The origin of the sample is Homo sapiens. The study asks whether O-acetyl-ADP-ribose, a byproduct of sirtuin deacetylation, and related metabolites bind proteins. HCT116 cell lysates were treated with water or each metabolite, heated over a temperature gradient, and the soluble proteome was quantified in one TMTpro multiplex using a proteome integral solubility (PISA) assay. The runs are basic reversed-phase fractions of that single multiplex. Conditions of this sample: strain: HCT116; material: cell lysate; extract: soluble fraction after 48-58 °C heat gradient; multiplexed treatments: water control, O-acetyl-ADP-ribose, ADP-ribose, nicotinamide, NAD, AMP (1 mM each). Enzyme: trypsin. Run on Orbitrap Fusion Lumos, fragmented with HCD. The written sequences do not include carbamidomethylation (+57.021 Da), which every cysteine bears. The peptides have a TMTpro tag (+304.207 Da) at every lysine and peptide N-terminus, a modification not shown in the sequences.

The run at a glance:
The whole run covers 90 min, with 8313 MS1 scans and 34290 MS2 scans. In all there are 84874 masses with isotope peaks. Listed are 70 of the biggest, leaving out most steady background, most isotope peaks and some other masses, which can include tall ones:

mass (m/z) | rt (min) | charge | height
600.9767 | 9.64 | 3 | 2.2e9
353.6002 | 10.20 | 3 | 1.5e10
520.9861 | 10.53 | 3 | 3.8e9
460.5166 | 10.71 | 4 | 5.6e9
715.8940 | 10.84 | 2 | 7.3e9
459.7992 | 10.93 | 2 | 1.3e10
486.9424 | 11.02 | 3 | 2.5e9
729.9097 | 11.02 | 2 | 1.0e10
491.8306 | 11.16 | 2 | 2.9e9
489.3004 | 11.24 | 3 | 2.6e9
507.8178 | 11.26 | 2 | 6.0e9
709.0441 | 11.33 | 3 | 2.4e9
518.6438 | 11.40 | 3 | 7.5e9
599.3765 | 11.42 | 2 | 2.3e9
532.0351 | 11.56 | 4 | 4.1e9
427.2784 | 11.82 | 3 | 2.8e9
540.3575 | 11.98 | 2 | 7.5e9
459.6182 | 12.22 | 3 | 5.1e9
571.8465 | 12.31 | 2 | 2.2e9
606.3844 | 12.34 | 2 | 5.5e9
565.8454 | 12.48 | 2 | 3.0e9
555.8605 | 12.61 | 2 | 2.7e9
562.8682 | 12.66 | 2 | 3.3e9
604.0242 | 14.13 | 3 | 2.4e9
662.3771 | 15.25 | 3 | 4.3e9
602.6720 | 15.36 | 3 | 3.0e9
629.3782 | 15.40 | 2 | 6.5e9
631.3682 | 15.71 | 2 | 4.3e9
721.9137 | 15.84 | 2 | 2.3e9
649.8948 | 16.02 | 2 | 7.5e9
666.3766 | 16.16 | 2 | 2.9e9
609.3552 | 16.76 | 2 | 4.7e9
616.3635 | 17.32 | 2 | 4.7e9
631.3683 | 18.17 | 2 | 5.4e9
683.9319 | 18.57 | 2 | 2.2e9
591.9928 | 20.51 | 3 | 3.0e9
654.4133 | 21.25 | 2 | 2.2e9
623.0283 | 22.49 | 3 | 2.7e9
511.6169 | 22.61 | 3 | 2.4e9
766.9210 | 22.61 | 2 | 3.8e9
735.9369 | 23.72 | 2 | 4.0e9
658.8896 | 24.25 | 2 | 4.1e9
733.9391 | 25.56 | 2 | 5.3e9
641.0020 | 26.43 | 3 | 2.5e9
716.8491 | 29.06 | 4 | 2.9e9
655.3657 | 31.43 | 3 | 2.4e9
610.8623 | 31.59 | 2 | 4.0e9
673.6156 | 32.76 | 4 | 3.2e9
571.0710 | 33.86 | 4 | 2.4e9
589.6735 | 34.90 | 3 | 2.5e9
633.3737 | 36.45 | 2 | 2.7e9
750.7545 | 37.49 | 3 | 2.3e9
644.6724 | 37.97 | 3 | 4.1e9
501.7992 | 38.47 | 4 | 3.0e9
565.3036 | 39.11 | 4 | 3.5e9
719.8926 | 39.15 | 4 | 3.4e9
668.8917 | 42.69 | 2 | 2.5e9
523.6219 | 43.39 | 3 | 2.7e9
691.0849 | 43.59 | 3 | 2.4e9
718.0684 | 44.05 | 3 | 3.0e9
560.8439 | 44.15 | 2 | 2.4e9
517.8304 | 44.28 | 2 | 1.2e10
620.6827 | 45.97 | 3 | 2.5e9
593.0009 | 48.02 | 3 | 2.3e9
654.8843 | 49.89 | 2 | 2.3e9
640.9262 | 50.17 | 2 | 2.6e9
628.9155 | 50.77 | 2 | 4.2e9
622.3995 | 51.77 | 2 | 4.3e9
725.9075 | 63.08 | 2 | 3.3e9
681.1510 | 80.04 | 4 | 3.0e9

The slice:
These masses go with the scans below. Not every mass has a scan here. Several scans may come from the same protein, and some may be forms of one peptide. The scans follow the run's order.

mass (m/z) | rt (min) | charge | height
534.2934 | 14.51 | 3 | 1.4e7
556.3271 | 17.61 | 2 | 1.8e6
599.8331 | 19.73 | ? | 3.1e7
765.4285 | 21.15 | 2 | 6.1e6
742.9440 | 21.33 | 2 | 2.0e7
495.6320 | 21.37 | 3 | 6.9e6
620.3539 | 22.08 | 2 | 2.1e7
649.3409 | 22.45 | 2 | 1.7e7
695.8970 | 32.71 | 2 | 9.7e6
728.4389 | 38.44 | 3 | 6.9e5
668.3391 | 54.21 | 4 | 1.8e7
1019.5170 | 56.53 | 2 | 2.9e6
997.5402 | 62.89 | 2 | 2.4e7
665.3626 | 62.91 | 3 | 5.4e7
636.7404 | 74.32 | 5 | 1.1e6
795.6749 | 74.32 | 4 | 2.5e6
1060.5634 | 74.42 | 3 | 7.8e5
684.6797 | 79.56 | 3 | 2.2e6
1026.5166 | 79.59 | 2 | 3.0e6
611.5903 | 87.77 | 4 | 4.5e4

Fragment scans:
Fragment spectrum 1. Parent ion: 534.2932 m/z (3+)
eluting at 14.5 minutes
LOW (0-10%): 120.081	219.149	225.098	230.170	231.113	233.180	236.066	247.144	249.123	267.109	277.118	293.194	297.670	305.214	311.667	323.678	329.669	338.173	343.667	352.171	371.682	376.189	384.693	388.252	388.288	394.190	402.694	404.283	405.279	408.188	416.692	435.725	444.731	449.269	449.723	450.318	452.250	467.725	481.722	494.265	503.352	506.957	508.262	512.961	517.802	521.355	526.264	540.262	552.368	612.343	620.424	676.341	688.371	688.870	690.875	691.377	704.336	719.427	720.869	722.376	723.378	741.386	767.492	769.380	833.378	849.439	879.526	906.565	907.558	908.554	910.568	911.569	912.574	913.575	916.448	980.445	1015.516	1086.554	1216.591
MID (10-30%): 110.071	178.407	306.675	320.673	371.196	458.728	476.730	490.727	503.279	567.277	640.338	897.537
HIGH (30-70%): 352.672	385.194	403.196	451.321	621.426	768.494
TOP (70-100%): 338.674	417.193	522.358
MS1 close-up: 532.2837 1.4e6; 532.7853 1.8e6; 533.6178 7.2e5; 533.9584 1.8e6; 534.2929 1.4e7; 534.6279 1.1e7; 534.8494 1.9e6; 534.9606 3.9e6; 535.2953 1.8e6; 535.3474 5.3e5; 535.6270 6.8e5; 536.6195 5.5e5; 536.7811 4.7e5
Fragment ions: 522.358 y2+, 417.193 b4++, 352.672 b3++, 621.426 y3+, 451.321 y1+, 768.494 y4+, 490.727 b5++, 503.279 b2-CH4SO+, 110.071 immonium H, 567.277 b2+, 640.338 b3-CH4SO+, 897.537 y5+, 704.336 b3+, 305.214 tag ion, 120.081 immonium F, 769.380 b4-CH4SO+, 408.188 b4-H2O++, 833.378 b4+, 452.250 b1+, 540.262 b6++, 249.123 int. EF-CO, 219.149 int. FV-CO, 343.667 b3-H2O++, 376.189 int. EFV, 916.448 b5-CH4SO+, 449.269 y5++, 277.118 int. EF, 1015.516 b6-CH4SO+, 267.109 int. HE, 512.961 precursor-CH4SO+++, 676.341 a3+, 481.722 b5-H2O++, 980.445 b5+, 517.802 y6++, 247.144 int. FV, 1086.554 b7-CH4SO+, 879.526 y5-H2O+
Possible identities: {"M(ox)DHEFVAK": 0.99}
From: Mediator of RNA polymerase II transcription subunit 18 (MED18, Q9BUE0)

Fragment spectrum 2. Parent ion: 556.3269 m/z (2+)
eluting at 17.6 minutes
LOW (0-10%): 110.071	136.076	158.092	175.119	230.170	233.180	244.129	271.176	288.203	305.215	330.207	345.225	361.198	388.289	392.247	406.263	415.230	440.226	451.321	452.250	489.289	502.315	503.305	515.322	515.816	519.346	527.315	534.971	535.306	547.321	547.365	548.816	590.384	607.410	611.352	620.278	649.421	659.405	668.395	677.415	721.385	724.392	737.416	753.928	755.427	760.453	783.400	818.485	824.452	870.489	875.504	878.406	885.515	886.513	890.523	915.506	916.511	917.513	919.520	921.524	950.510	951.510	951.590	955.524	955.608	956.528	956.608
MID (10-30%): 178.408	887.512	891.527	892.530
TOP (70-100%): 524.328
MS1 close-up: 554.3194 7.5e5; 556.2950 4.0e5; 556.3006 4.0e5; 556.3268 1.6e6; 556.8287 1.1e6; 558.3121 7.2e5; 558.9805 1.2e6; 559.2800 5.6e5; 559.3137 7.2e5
Fragment ions: 524.328 precursor-CH4SO++, 175.119 y1+, 677.415 b4+, 305.215 tag ion, 760.453 b5-CH4SO+, 590.384 b3+, 519.346 b2+, 406.263 b1+, 271.176 y2-NH3+, 659.405 b4-H2O+, 649.421 a4+, 824.452 b5+, 158.092 y1-NH3+, 547.321 precursor-H2O++, 919.520 b6-H2O+, 288.203 y2+
Possible identities: {"TLASM(ox)LR": 0.90}
From: Protein CIP2A (CIP2A, Q8TCG1)

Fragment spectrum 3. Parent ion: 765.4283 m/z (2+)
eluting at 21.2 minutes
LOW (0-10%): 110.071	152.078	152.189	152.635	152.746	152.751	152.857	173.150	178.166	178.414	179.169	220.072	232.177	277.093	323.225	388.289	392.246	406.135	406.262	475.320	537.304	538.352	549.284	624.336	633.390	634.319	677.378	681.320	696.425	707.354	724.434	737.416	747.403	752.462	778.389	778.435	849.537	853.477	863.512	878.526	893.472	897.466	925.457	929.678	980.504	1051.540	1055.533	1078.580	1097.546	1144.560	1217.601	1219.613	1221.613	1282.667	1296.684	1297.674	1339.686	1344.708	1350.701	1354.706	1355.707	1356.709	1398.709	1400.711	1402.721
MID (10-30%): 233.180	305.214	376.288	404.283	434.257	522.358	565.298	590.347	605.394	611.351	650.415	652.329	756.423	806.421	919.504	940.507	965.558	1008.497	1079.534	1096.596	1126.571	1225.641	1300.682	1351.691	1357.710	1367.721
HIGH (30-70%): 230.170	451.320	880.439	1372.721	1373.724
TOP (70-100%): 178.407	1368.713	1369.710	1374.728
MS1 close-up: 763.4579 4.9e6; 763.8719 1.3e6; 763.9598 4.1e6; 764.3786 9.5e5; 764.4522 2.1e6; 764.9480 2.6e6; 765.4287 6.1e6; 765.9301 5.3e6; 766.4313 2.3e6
Fragment ions: 451.320 y1+, 1079.534 b7+, 305.214 tag ion, 590.347 b3+, 404.283 b1+, 1126.571 y7+, 940.507 y5+, 806.421 b5+, 611.351 y2+, 919.504 b6+, 376.288 a1+, 756.423 precursor-H2O++, 724.434 y3+, 1055.533 y6+, 475.320 b2+, 1051.540 a7+, 853.477 y4+, 677.378 b4+
Possible identities: {"VADSELCK": 0.95}
From: Protein CIP2A (CIP2A, Q8TCG1)

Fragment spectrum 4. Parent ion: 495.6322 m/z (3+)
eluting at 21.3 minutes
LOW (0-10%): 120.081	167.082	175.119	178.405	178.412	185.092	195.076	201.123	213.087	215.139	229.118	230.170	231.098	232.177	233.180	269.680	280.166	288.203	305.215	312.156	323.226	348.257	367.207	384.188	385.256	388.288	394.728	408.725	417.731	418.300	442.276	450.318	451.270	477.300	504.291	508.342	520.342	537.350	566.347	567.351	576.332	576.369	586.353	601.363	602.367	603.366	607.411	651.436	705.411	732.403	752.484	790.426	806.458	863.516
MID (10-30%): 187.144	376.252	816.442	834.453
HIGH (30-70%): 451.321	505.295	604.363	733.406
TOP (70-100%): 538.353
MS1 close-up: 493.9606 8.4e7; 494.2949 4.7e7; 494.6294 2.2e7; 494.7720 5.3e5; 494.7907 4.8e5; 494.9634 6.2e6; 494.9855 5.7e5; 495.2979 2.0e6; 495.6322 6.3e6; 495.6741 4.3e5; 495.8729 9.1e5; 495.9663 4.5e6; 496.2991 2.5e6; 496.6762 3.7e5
Fragment ions: 538.353 y2+, 505.295 b2+, 604.363 b3+, 733.406 b4+, 451.321 y1+, 816.442 b5-H2O+, 834.453 b5+, 376.252 b1+, 187.144 int. TI-CO, 651.436 y3+, 213.087 int. ET-H2O, 576.369 a3+, 305.215 tag ion, 752.484 y4+, 705.411 a4+, 806.458 a5+, 477.300 a2+, 520.342 y2-H2O+, 586.353 b3-H2O+, 201.123 int. IS, 269.680 y2++, 348.257 a1+, 215.139 int. TI, 229.118 int. EV, 231.098 int. ET, 863.516 y5-H2O+
Possible identities: {"AEVETISK": 0.99}
From: Gasdermin-D (GSDMD, P57764)

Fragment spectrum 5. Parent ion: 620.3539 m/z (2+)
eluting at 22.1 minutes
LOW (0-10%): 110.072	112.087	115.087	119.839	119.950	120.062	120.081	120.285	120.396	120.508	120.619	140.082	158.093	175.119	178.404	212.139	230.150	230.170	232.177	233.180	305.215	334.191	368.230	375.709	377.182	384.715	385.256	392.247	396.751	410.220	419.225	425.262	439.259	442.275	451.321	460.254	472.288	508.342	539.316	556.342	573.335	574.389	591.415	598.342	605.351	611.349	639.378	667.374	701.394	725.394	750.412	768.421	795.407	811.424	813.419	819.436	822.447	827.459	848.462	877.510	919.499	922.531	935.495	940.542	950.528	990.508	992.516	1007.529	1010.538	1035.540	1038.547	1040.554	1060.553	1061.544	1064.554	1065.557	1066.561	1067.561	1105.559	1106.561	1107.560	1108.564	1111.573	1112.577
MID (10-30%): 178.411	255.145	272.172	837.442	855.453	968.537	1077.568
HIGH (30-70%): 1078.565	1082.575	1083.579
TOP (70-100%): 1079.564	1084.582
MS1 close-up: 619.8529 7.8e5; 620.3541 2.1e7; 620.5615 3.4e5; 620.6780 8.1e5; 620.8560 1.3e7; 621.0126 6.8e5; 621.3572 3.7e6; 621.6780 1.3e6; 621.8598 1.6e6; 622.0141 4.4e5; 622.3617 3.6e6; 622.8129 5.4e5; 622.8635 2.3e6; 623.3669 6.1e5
Fragment ions: 255.145 y2-NH3+, 855.453 b5+, 272.172 y2+, 968.537 b6+, 837.442 b5-H2O+, 667.374 b3+, 175.119 y1+, 848.462 y7+, 950.528 b6-H2O+, 611.349 precursor-H2O++, 392.247 b1+, 768.421 b4+, 539.316 b2+, 940.542 a6+, 472.288 y4+, 385.256 y3+, 573.335 y5+, 368.230 y3-NH3+, 701.394 y6+, 827.459 a5+, 305.215 tag ion, 750.412 b4-H2O+, 158.093 y1-NH3+, 639.378 a3+, 120.081 immonium F, 377.182 int. FQT, 112.087 immonium R-NH3
Possible identities: {"SFQTSLPR": 0.99}
From: Carnitine O-palmitoyltransferase 1, liver isoform (CPT1A, P50416)

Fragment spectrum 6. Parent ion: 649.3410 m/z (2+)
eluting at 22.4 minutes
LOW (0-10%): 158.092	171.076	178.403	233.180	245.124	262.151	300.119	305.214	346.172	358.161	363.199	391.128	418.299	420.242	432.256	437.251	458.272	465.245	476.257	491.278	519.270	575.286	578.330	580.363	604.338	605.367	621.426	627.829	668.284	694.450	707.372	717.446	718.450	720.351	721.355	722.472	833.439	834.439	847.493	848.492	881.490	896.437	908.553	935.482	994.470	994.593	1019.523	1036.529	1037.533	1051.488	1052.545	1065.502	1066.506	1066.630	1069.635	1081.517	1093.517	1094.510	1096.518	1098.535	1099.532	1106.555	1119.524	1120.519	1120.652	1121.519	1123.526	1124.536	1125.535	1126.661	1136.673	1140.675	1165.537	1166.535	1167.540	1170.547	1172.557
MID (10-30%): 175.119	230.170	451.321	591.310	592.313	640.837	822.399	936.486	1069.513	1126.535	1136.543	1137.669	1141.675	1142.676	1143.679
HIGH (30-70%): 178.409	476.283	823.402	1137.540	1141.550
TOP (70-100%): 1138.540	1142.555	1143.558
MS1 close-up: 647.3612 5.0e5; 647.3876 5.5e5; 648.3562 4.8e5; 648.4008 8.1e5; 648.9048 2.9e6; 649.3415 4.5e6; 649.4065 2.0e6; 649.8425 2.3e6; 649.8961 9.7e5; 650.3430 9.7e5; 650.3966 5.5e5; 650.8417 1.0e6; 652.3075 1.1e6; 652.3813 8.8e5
Fragment ions: 476.283 y4+, 822.399 b4+, 175.119 y1+, 591.310 y5+, 465.245 b1+, 245.124 y2-NH3+, 707.372 b3+, 346.172 y3-NH3+, 305.214 tag ion, 158.092 y1-NH3+, 578.330 b2+, 935.482 b5+, 262.151 y2+, 363.199 y3+, 833.439 y7+, 458.272 y4-H2O+, 720.351 y6+, 1036.529 b6+, 437.251 a1+
Possible identities: {"CLEDLTSR": 0.99}
From: Nuclear pore complex protein Nup85 (NUP85, Q9BW27)

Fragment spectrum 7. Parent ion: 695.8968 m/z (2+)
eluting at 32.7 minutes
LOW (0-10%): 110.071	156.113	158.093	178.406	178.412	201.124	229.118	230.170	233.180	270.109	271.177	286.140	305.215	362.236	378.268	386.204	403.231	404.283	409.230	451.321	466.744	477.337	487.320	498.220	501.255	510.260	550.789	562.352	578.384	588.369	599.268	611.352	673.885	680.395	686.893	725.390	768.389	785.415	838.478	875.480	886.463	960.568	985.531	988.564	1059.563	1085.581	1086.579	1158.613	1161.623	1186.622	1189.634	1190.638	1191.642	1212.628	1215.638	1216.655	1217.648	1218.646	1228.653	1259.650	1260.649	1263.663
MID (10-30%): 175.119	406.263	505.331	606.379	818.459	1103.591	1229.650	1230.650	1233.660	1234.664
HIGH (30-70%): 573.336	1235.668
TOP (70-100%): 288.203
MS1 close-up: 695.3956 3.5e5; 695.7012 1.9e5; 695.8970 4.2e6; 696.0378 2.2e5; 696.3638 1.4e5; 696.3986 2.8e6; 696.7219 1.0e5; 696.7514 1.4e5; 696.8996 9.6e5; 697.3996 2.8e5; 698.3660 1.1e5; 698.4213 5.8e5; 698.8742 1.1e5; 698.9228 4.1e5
Fragment ions: 288.203 y2+, 573.336 y5+, 1103.591 b8+, 606.379 b3+, 818.459 b5+, 175.119 y1+, 406.263 b1+, 505.331 b2+, 785.415 y7+, 875.480 b6+, 985.531 y9+, 886.463 y8+, 271.177 y2-NH3+, 498.220 int. PDGID, 686.893 precursor-H2O++, 988.564 b7+, 305.215 tag ion, 386.204 y3-NH3+, 588.369 b3-H2O+, 158.093 y1-NH3+, 201.124 int. VT, 768.389 y7-NH3+, 403.231 y3+, 378.268 a1+, 270.109 int. PDG, 960.568 a7+, 477.337 a2+, 487.320 b2-H2O+, 578.384 a3+, 286.140 int. DGI, 1085.581 b8-H2O+, 229.118 int. ID
Possible identities: {"TVTPDGIDLR": 0.99}
From: Carnitine O-palmitoyltransferase 1, liver isoform (CPT1A, P50416)

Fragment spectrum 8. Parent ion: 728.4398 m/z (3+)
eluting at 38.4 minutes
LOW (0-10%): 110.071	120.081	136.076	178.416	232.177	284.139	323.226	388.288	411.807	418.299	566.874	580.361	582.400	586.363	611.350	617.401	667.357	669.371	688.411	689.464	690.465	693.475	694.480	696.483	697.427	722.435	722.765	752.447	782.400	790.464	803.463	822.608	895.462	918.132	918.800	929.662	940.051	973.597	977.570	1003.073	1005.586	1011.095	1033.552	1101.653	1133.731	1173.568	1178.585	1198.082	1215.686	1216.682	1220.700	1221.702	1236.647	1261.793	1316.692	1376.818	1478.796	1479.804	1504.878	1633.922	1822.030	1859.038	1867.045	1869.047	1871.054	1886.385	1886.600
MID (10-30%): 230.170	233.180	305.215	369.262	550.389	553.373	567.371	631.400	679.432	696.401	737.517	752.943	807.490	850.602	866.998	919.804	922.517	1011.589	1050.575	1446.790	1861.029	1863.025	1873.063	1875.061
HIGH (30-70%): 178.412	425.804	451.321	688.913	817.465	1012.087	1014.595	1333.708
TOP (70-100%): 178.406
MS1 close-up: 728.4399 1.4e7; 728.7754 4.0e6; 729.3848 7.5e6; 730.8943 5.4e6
Fragment ions: 451.321 y1+, 1333.708 y8+, 425.804 b2++, 688.913 b6++, 817.465 b8++, 550.389 y2+, 807.490 y4+, 922.517 y5+, 737.517 b1+, 850.602 b2+, 679.432 y3+, 567.371 b4++, 369.262 b1++, 305.215 tag ion, 631.400 b5++, 752.943 b7++, 1050.575 y6+, 866.998 b9++, 1446.790 y9+, 790.464 y4-NH3+, 722.765 precursor-NH3+++, 1376.818 b6+, 667.357 y8++, 284.139 int. PW, 1261.793 b5+, 1033.552 y6-NH3+, 822.608 a2+, 722.435 precursor-H2O+++, 1236.647 y7+, 1133.731 b4+, 1633.922 b8+, 1504.878 b7+, 1316.692 y8-NH3+
Possible identities: {"KLPWQDQEVK": 0.99}
From: Regulator of nonsense transcripts 2 (UPF2, Q9HAU5)

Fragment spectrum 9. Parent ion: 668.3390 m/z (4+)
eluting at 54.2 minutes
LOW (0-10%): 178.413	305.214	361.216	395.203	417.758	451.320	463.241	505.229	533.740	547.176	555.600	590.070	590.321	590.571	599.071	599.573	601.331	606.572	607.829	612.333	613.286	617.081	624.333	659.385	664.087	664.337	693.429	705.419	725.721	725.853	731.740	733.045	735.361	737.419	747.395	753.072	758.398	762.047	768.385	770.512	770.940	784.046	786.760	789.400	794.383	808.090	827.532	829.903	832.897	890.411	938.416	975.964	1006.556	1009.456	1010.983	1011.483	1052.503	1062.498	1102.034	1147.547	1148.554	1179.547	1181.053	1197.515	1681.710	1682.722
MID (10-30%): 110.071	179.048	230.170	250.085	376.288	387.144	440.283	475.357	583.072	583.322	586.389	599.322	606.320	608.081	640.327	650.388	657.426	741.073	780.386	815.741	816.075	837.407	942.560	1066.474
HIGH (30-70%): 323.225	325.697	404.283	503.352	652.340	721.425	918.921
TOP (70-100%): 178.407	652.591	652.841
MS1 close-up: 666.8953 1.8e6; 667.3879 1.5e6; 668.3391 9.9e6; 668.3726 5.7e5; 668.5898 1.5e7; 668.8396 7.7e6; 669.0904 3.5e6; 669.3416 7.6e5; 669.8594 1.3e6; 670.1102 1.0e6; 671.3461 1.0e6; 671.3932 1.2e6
Fragment ions: none
Possible identities: unassigned

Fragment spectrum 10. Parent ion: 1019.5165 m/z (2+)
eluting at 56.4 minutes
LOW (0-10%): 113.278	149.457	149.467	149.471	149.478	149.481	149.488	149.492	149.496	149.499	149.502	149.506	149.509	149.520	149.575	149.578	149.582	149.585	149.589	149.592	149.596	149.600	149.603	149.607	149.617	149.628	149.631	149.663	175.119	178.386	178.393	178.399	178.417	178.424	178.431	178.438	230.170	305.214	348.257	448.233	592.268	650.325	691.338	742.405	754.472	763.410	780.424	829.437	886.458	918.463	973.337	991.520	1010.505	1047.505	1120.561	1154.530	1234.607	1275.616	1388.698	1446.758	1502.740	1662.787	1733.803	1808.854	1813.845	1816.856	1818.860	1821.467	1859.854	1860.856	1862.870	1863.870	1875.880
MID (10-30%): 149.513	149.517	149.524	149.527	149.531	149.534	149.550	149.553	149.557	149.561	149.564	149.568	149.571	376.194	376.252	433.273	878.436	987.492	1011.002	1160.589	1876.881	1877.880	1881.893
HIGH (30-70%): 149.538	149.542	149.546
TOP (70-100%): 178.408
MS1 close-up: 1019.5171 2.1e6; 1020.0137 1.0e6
Fragment ions: none
Possible identities: no peptide assigned

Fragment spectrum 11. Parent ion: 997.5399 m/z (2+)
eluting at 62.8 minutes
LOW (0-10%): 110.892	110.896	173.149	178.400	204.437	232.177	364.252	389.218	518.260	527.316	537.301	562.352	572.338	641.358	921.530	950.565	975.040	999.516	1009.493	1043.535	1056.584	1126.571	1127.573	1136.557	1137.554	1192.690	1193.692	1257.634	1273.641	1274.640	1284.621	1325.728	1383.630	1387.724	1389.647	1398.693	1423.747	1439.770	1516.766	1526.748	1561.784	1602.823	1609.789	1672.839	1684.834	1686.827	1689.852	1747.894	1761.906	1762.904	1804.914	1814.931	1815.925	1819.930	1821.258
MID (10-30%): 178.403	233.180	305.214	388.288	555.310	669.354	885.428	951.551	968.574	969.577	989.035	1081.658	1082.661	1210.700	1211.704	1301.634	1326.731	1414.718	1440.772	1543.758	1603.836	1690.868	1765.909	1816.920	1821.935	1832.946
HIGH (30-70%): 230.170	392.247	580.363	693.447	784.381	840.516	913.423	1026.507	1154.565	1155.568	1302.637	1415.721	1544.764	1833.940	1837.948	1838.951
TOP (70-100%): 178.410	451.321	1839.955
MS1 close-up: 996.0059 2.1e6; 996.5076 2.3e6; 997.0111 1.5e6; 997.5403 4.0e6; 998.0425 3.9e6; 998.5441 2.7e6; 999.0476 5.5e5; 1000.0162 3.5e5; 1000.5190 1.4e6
Fragment ions: 451.321 y1+, 1155.568 b7+ isotope, 784.381 b4+, 913.423 b5+, 1154.565 b7+, 840.516 y4+, 580.363 y2+, 1026.507 b6+, 693.447 y3+, 392.247 b1+, 1301.634 b8+, 305.214 tag ion, 969.577 y5+ isotope, 968.574 y5+, 989.035 precursor-NH3++, 1082.661 y6+ isotope, 1414.718 b9+, 669.354 b3+, 1210.700 y7+, 555.310 b2+, 1543.758 b10+, 1081.658 y6+, 885.428 a5+, 951.551 y5-NH3+, 1274.640 a8+ isotope, 1127.573 a7+ isotope, 1126.571 a7+, 1273.641 a8+, 527.316 a2+, 562.352 y2-H2O+, 1325.728 y8+, 364.252 a1+, 1439.770 y9+, 1526.748 b10-NH3+, 1602.823 y10+, 641.358 a3+, 537.301 b2-H2O+, 950.565 y5-H2O+, 1192.690 y7-H2O+, 1136.557 b7-H2O+, 518.260 int. ELQF, 389.218 int. LQF
Possible identities: {"SYNDELQFLEK": 0.99}
From: RNA-splicing ligase RtcB homolog (RTCB, Q9Y3I0)

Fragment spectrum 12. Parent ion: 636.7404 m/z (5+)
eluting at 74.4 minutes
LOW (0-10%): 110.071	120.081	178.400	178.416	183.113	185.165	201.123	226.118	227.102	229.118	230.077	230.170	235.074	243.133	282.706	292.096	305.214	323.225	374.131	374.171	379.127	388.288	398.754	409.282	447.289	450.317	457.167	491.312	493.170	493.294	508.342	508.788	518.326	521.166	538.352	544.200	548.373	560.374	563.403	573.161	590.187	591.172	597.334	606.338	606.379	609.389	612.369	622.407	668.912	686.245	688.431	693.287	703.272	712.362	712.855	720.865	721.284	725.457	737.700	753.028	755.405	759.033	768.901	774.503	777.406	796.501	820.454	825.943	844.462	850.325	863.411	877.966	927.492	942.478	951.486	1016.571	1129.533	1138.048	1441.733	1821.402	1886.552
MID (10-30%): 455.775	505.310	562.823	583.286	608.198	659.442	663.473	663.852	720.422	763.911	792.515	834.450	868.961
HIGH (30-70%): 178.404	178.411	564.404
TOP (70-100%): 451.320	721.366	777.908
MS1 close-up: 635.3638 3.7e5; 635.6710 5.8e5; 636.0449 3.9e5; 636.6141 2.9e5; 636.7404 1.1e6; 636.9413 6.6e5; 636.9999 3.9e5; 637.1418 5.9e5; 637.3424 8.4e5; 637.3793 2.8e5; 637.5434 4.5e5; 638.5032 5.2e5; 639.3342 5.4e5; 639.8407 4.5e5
Fragment ions: 721.366 b11++, 451.320 y1+, 777.908 b12++, 564.404 y2+, 834.450 b13++, 455.775 b6++, 505.310 b7++, 659.442 b4+, 663.473 y3+, 792.515 y4+, 868.961 b14-H2O++, 562.823 b8++, 663.852 b10++, 398.754 b5++, 282.706 y2++, 201.123 int. IS, 877.966 b14++, 560.374 b3+, 712.855 b11-NH3++, 374.131 int. GSND, 235.074 int. SM(ox), 768.901 b12-H2O++, 110.071 immonium H, 796.501 b5+, 942.478 b15-H2O++, 1138.048 b19++, 712.362 b11-H2O++, 951.486 b15++, 305.214 tag ion, 230.077 int. ND, 606.338 b9++, 243.133 int. IE, 292.096 int. SM(ox)G, 597.334 b9-H2O++, 447.289 b2+, 927.492 y14++, 1129.533 b19-NH3++, 1441.733 b11+, 229.118 int. DL, 379.127 int. SM(ox)GS, 825.943 b13-NH3++, 183.113 int. IS-H2O, 774.503 y4-H2O+
Possible identities: {"AAIVHNVDSDDLISM(ox)GSNDIEVLK": 0.99}
From: E3 ubiquitin-protein ligase RNF13 (RNF13, O43567)

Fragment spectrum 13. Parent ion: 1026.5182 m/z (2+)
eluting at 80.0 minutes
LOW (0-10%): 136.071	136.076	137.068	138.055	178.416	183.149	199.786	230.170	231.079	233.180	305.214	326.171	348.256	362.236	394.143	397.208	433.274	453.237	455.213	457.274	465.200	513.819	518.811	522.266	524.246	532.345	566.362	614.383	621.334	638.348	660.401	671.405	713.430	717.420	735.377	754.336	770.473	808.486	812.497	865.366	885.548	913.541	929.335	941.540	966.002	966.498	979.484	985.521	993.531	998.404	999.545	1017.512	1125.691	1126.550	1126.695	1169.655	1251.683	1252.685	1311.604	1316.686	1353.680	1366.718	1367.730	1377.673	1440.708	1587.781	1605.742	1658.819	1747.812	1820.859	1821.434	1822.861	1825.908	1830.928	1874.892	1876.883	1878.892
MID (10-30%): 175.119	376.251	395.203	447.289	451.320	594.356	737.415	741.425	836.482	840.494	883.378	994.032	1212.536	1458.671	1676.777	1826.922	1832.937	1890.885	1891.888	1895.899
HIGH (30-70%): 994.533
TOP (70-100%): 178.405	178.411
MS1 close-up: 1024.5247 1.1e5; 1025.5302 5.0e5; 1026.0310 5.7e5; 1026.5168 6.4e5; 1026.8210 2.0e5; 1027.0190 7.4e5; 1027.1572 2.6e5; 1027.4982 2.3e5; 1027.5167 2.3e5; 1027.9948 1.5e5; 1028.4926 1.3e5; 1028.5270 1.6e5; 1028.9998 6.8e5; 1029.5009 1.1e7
Fragment ions: 883.378 y7+, 376.251 b1+, 1458.671 y12+, 1212.536 y10+, 1676.777 y14+, 594.356 b3+, 447.289 b2+, 395.203 y3+, 741.425 b4+, 175.119 y1+, 840.494 b5+, 1311.604 y11+, 913.541 a6+, 1605.742 y13+, 305.214 tag ion, 136.076 immonium Y, 998.404 y8+, 754.336 y6+, 524.246 y4+, 348.256 a1+, 941.540 b6+, 865.366 y7-H2O+, 1169.655 b8+, 566.362 a3+, 812.497 a5+, 1017.512 precursor-H2O++, 713.430 a4+
Possible identities: {"AAFFVTLDETEEGYR": 0.99}
From: Carnitine O-palmitoyltransferase 1, liver isoform (CPT1A, P50416)

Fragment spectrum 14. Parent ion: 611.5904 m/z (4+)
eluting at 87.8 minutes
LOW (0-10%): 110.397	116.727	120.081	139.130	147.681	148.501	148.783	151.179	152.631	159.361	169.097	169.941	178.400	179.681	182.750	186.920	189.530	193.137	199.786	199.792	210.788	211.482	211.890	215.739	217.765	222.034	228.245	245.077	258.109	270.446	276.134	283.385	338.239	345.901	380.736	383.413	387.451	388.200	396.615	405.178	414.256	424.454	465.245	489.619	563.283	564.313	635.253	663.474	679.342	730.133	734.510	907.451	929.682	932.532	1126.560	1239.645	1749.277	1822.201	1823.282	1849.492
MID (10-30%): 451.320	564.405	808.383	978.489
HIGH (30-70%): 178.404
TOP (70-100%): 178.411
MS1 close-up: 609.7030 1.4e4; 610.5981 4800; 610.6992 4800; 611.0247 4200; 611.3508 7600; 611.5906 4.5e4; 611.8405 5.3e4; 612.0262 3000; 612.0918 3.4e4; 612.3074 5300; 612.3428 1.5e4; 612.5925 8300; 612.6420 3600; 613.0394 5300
Fragment ions: 451.320 y1+, 808.383 b4+, 564.405 y2+, 978.489 b6+, 465.245 b1+, 679.342 b3+, 734.510 y4+, 907.451 b5+, 663.474 y3+, 564.313 b2+, 120.081 immonium F, 405.178 int. FQE
Possible identities: {"CVDEVAFQEEVVAVLK": 0.99}
From: Replication factor C subunit 4 (RFC4, P35249)

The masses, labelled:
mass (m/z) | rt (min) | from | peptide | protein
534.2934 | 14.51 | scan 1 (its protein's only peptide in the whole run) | M(ox)DHEFVAK | MED18 (rests on one peptide)
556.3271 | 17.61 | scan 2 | TLASM(ox)LR | CIP2A
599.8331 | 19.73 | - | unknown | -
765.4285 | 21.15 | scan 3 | VADSELCK | CIP2A
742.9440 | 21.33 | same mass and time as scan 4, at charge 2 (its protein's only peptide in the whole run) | AEVETISK | GSDMD (rests on one peptide)
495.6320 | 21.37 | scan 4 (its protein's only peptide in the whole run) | AEVETISK | GSDMD (rests on one peptide)
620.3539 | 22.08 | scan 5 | SFQTSLPR | CPT1A
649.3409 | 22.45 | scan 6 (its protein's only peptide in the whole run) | CLEDLTSR | NUP85 (rests on one peptide)
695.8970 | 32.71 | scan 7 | TVTPDGIDLR | CPT1A
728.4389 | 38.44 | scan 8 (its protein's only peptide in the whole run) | KLPWQDQEVK | UPF2 (rests on one peptide)
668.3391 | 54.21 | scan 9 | unknown | -
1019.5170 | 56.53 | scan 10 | unknown | -
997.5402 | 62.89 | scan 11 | SYNDELQFLEK | RTCB
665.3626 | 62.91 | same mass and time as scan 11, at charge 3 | SYNDELQFLEK | RTCB
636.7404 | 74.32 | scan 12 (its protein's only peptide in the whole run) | AAIVHNVDSDDLISM(ox)GSNDIEVLK | RNF13 (rests on one peptide)
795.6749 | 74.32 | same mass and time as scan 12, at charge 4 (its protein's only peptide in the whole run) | AAIVHNVDSDDLISM(ox)GSNDIEVLK | RNF13 (rests on one peptide)
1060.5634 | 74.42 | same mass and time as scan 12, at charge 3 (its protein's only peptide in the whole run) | AAIVHNVDSDDLISM(ox)GSNDIEVLK | RNF13 (rests on one peptide)
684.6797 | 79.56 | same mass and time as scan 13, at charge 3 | AAFFVTLDETEEGYR | CPT1A
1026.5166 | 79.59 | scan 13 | AAFFVTLDETEEGYR | CPT1A
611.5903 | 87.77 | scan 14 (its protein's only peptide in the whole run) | CVDEVAFQEEVVAVLK | RFC4 (rests on one peptide)

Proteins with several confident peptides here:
- Scans 2 and 3: 2 peptides of Protein CIP2A (CIP2A, Q8TCG1). These scans cover residues 466-473 and 674-680 of its 905 residues.
- Scans 5, 7 and 13: 3 peptides of Carnitine O-palmitoyltransferase 1, liver isoform (CPT1A, P50416). These scans cover residues 13-22, 166-173 and 414-428 of its 773 residues.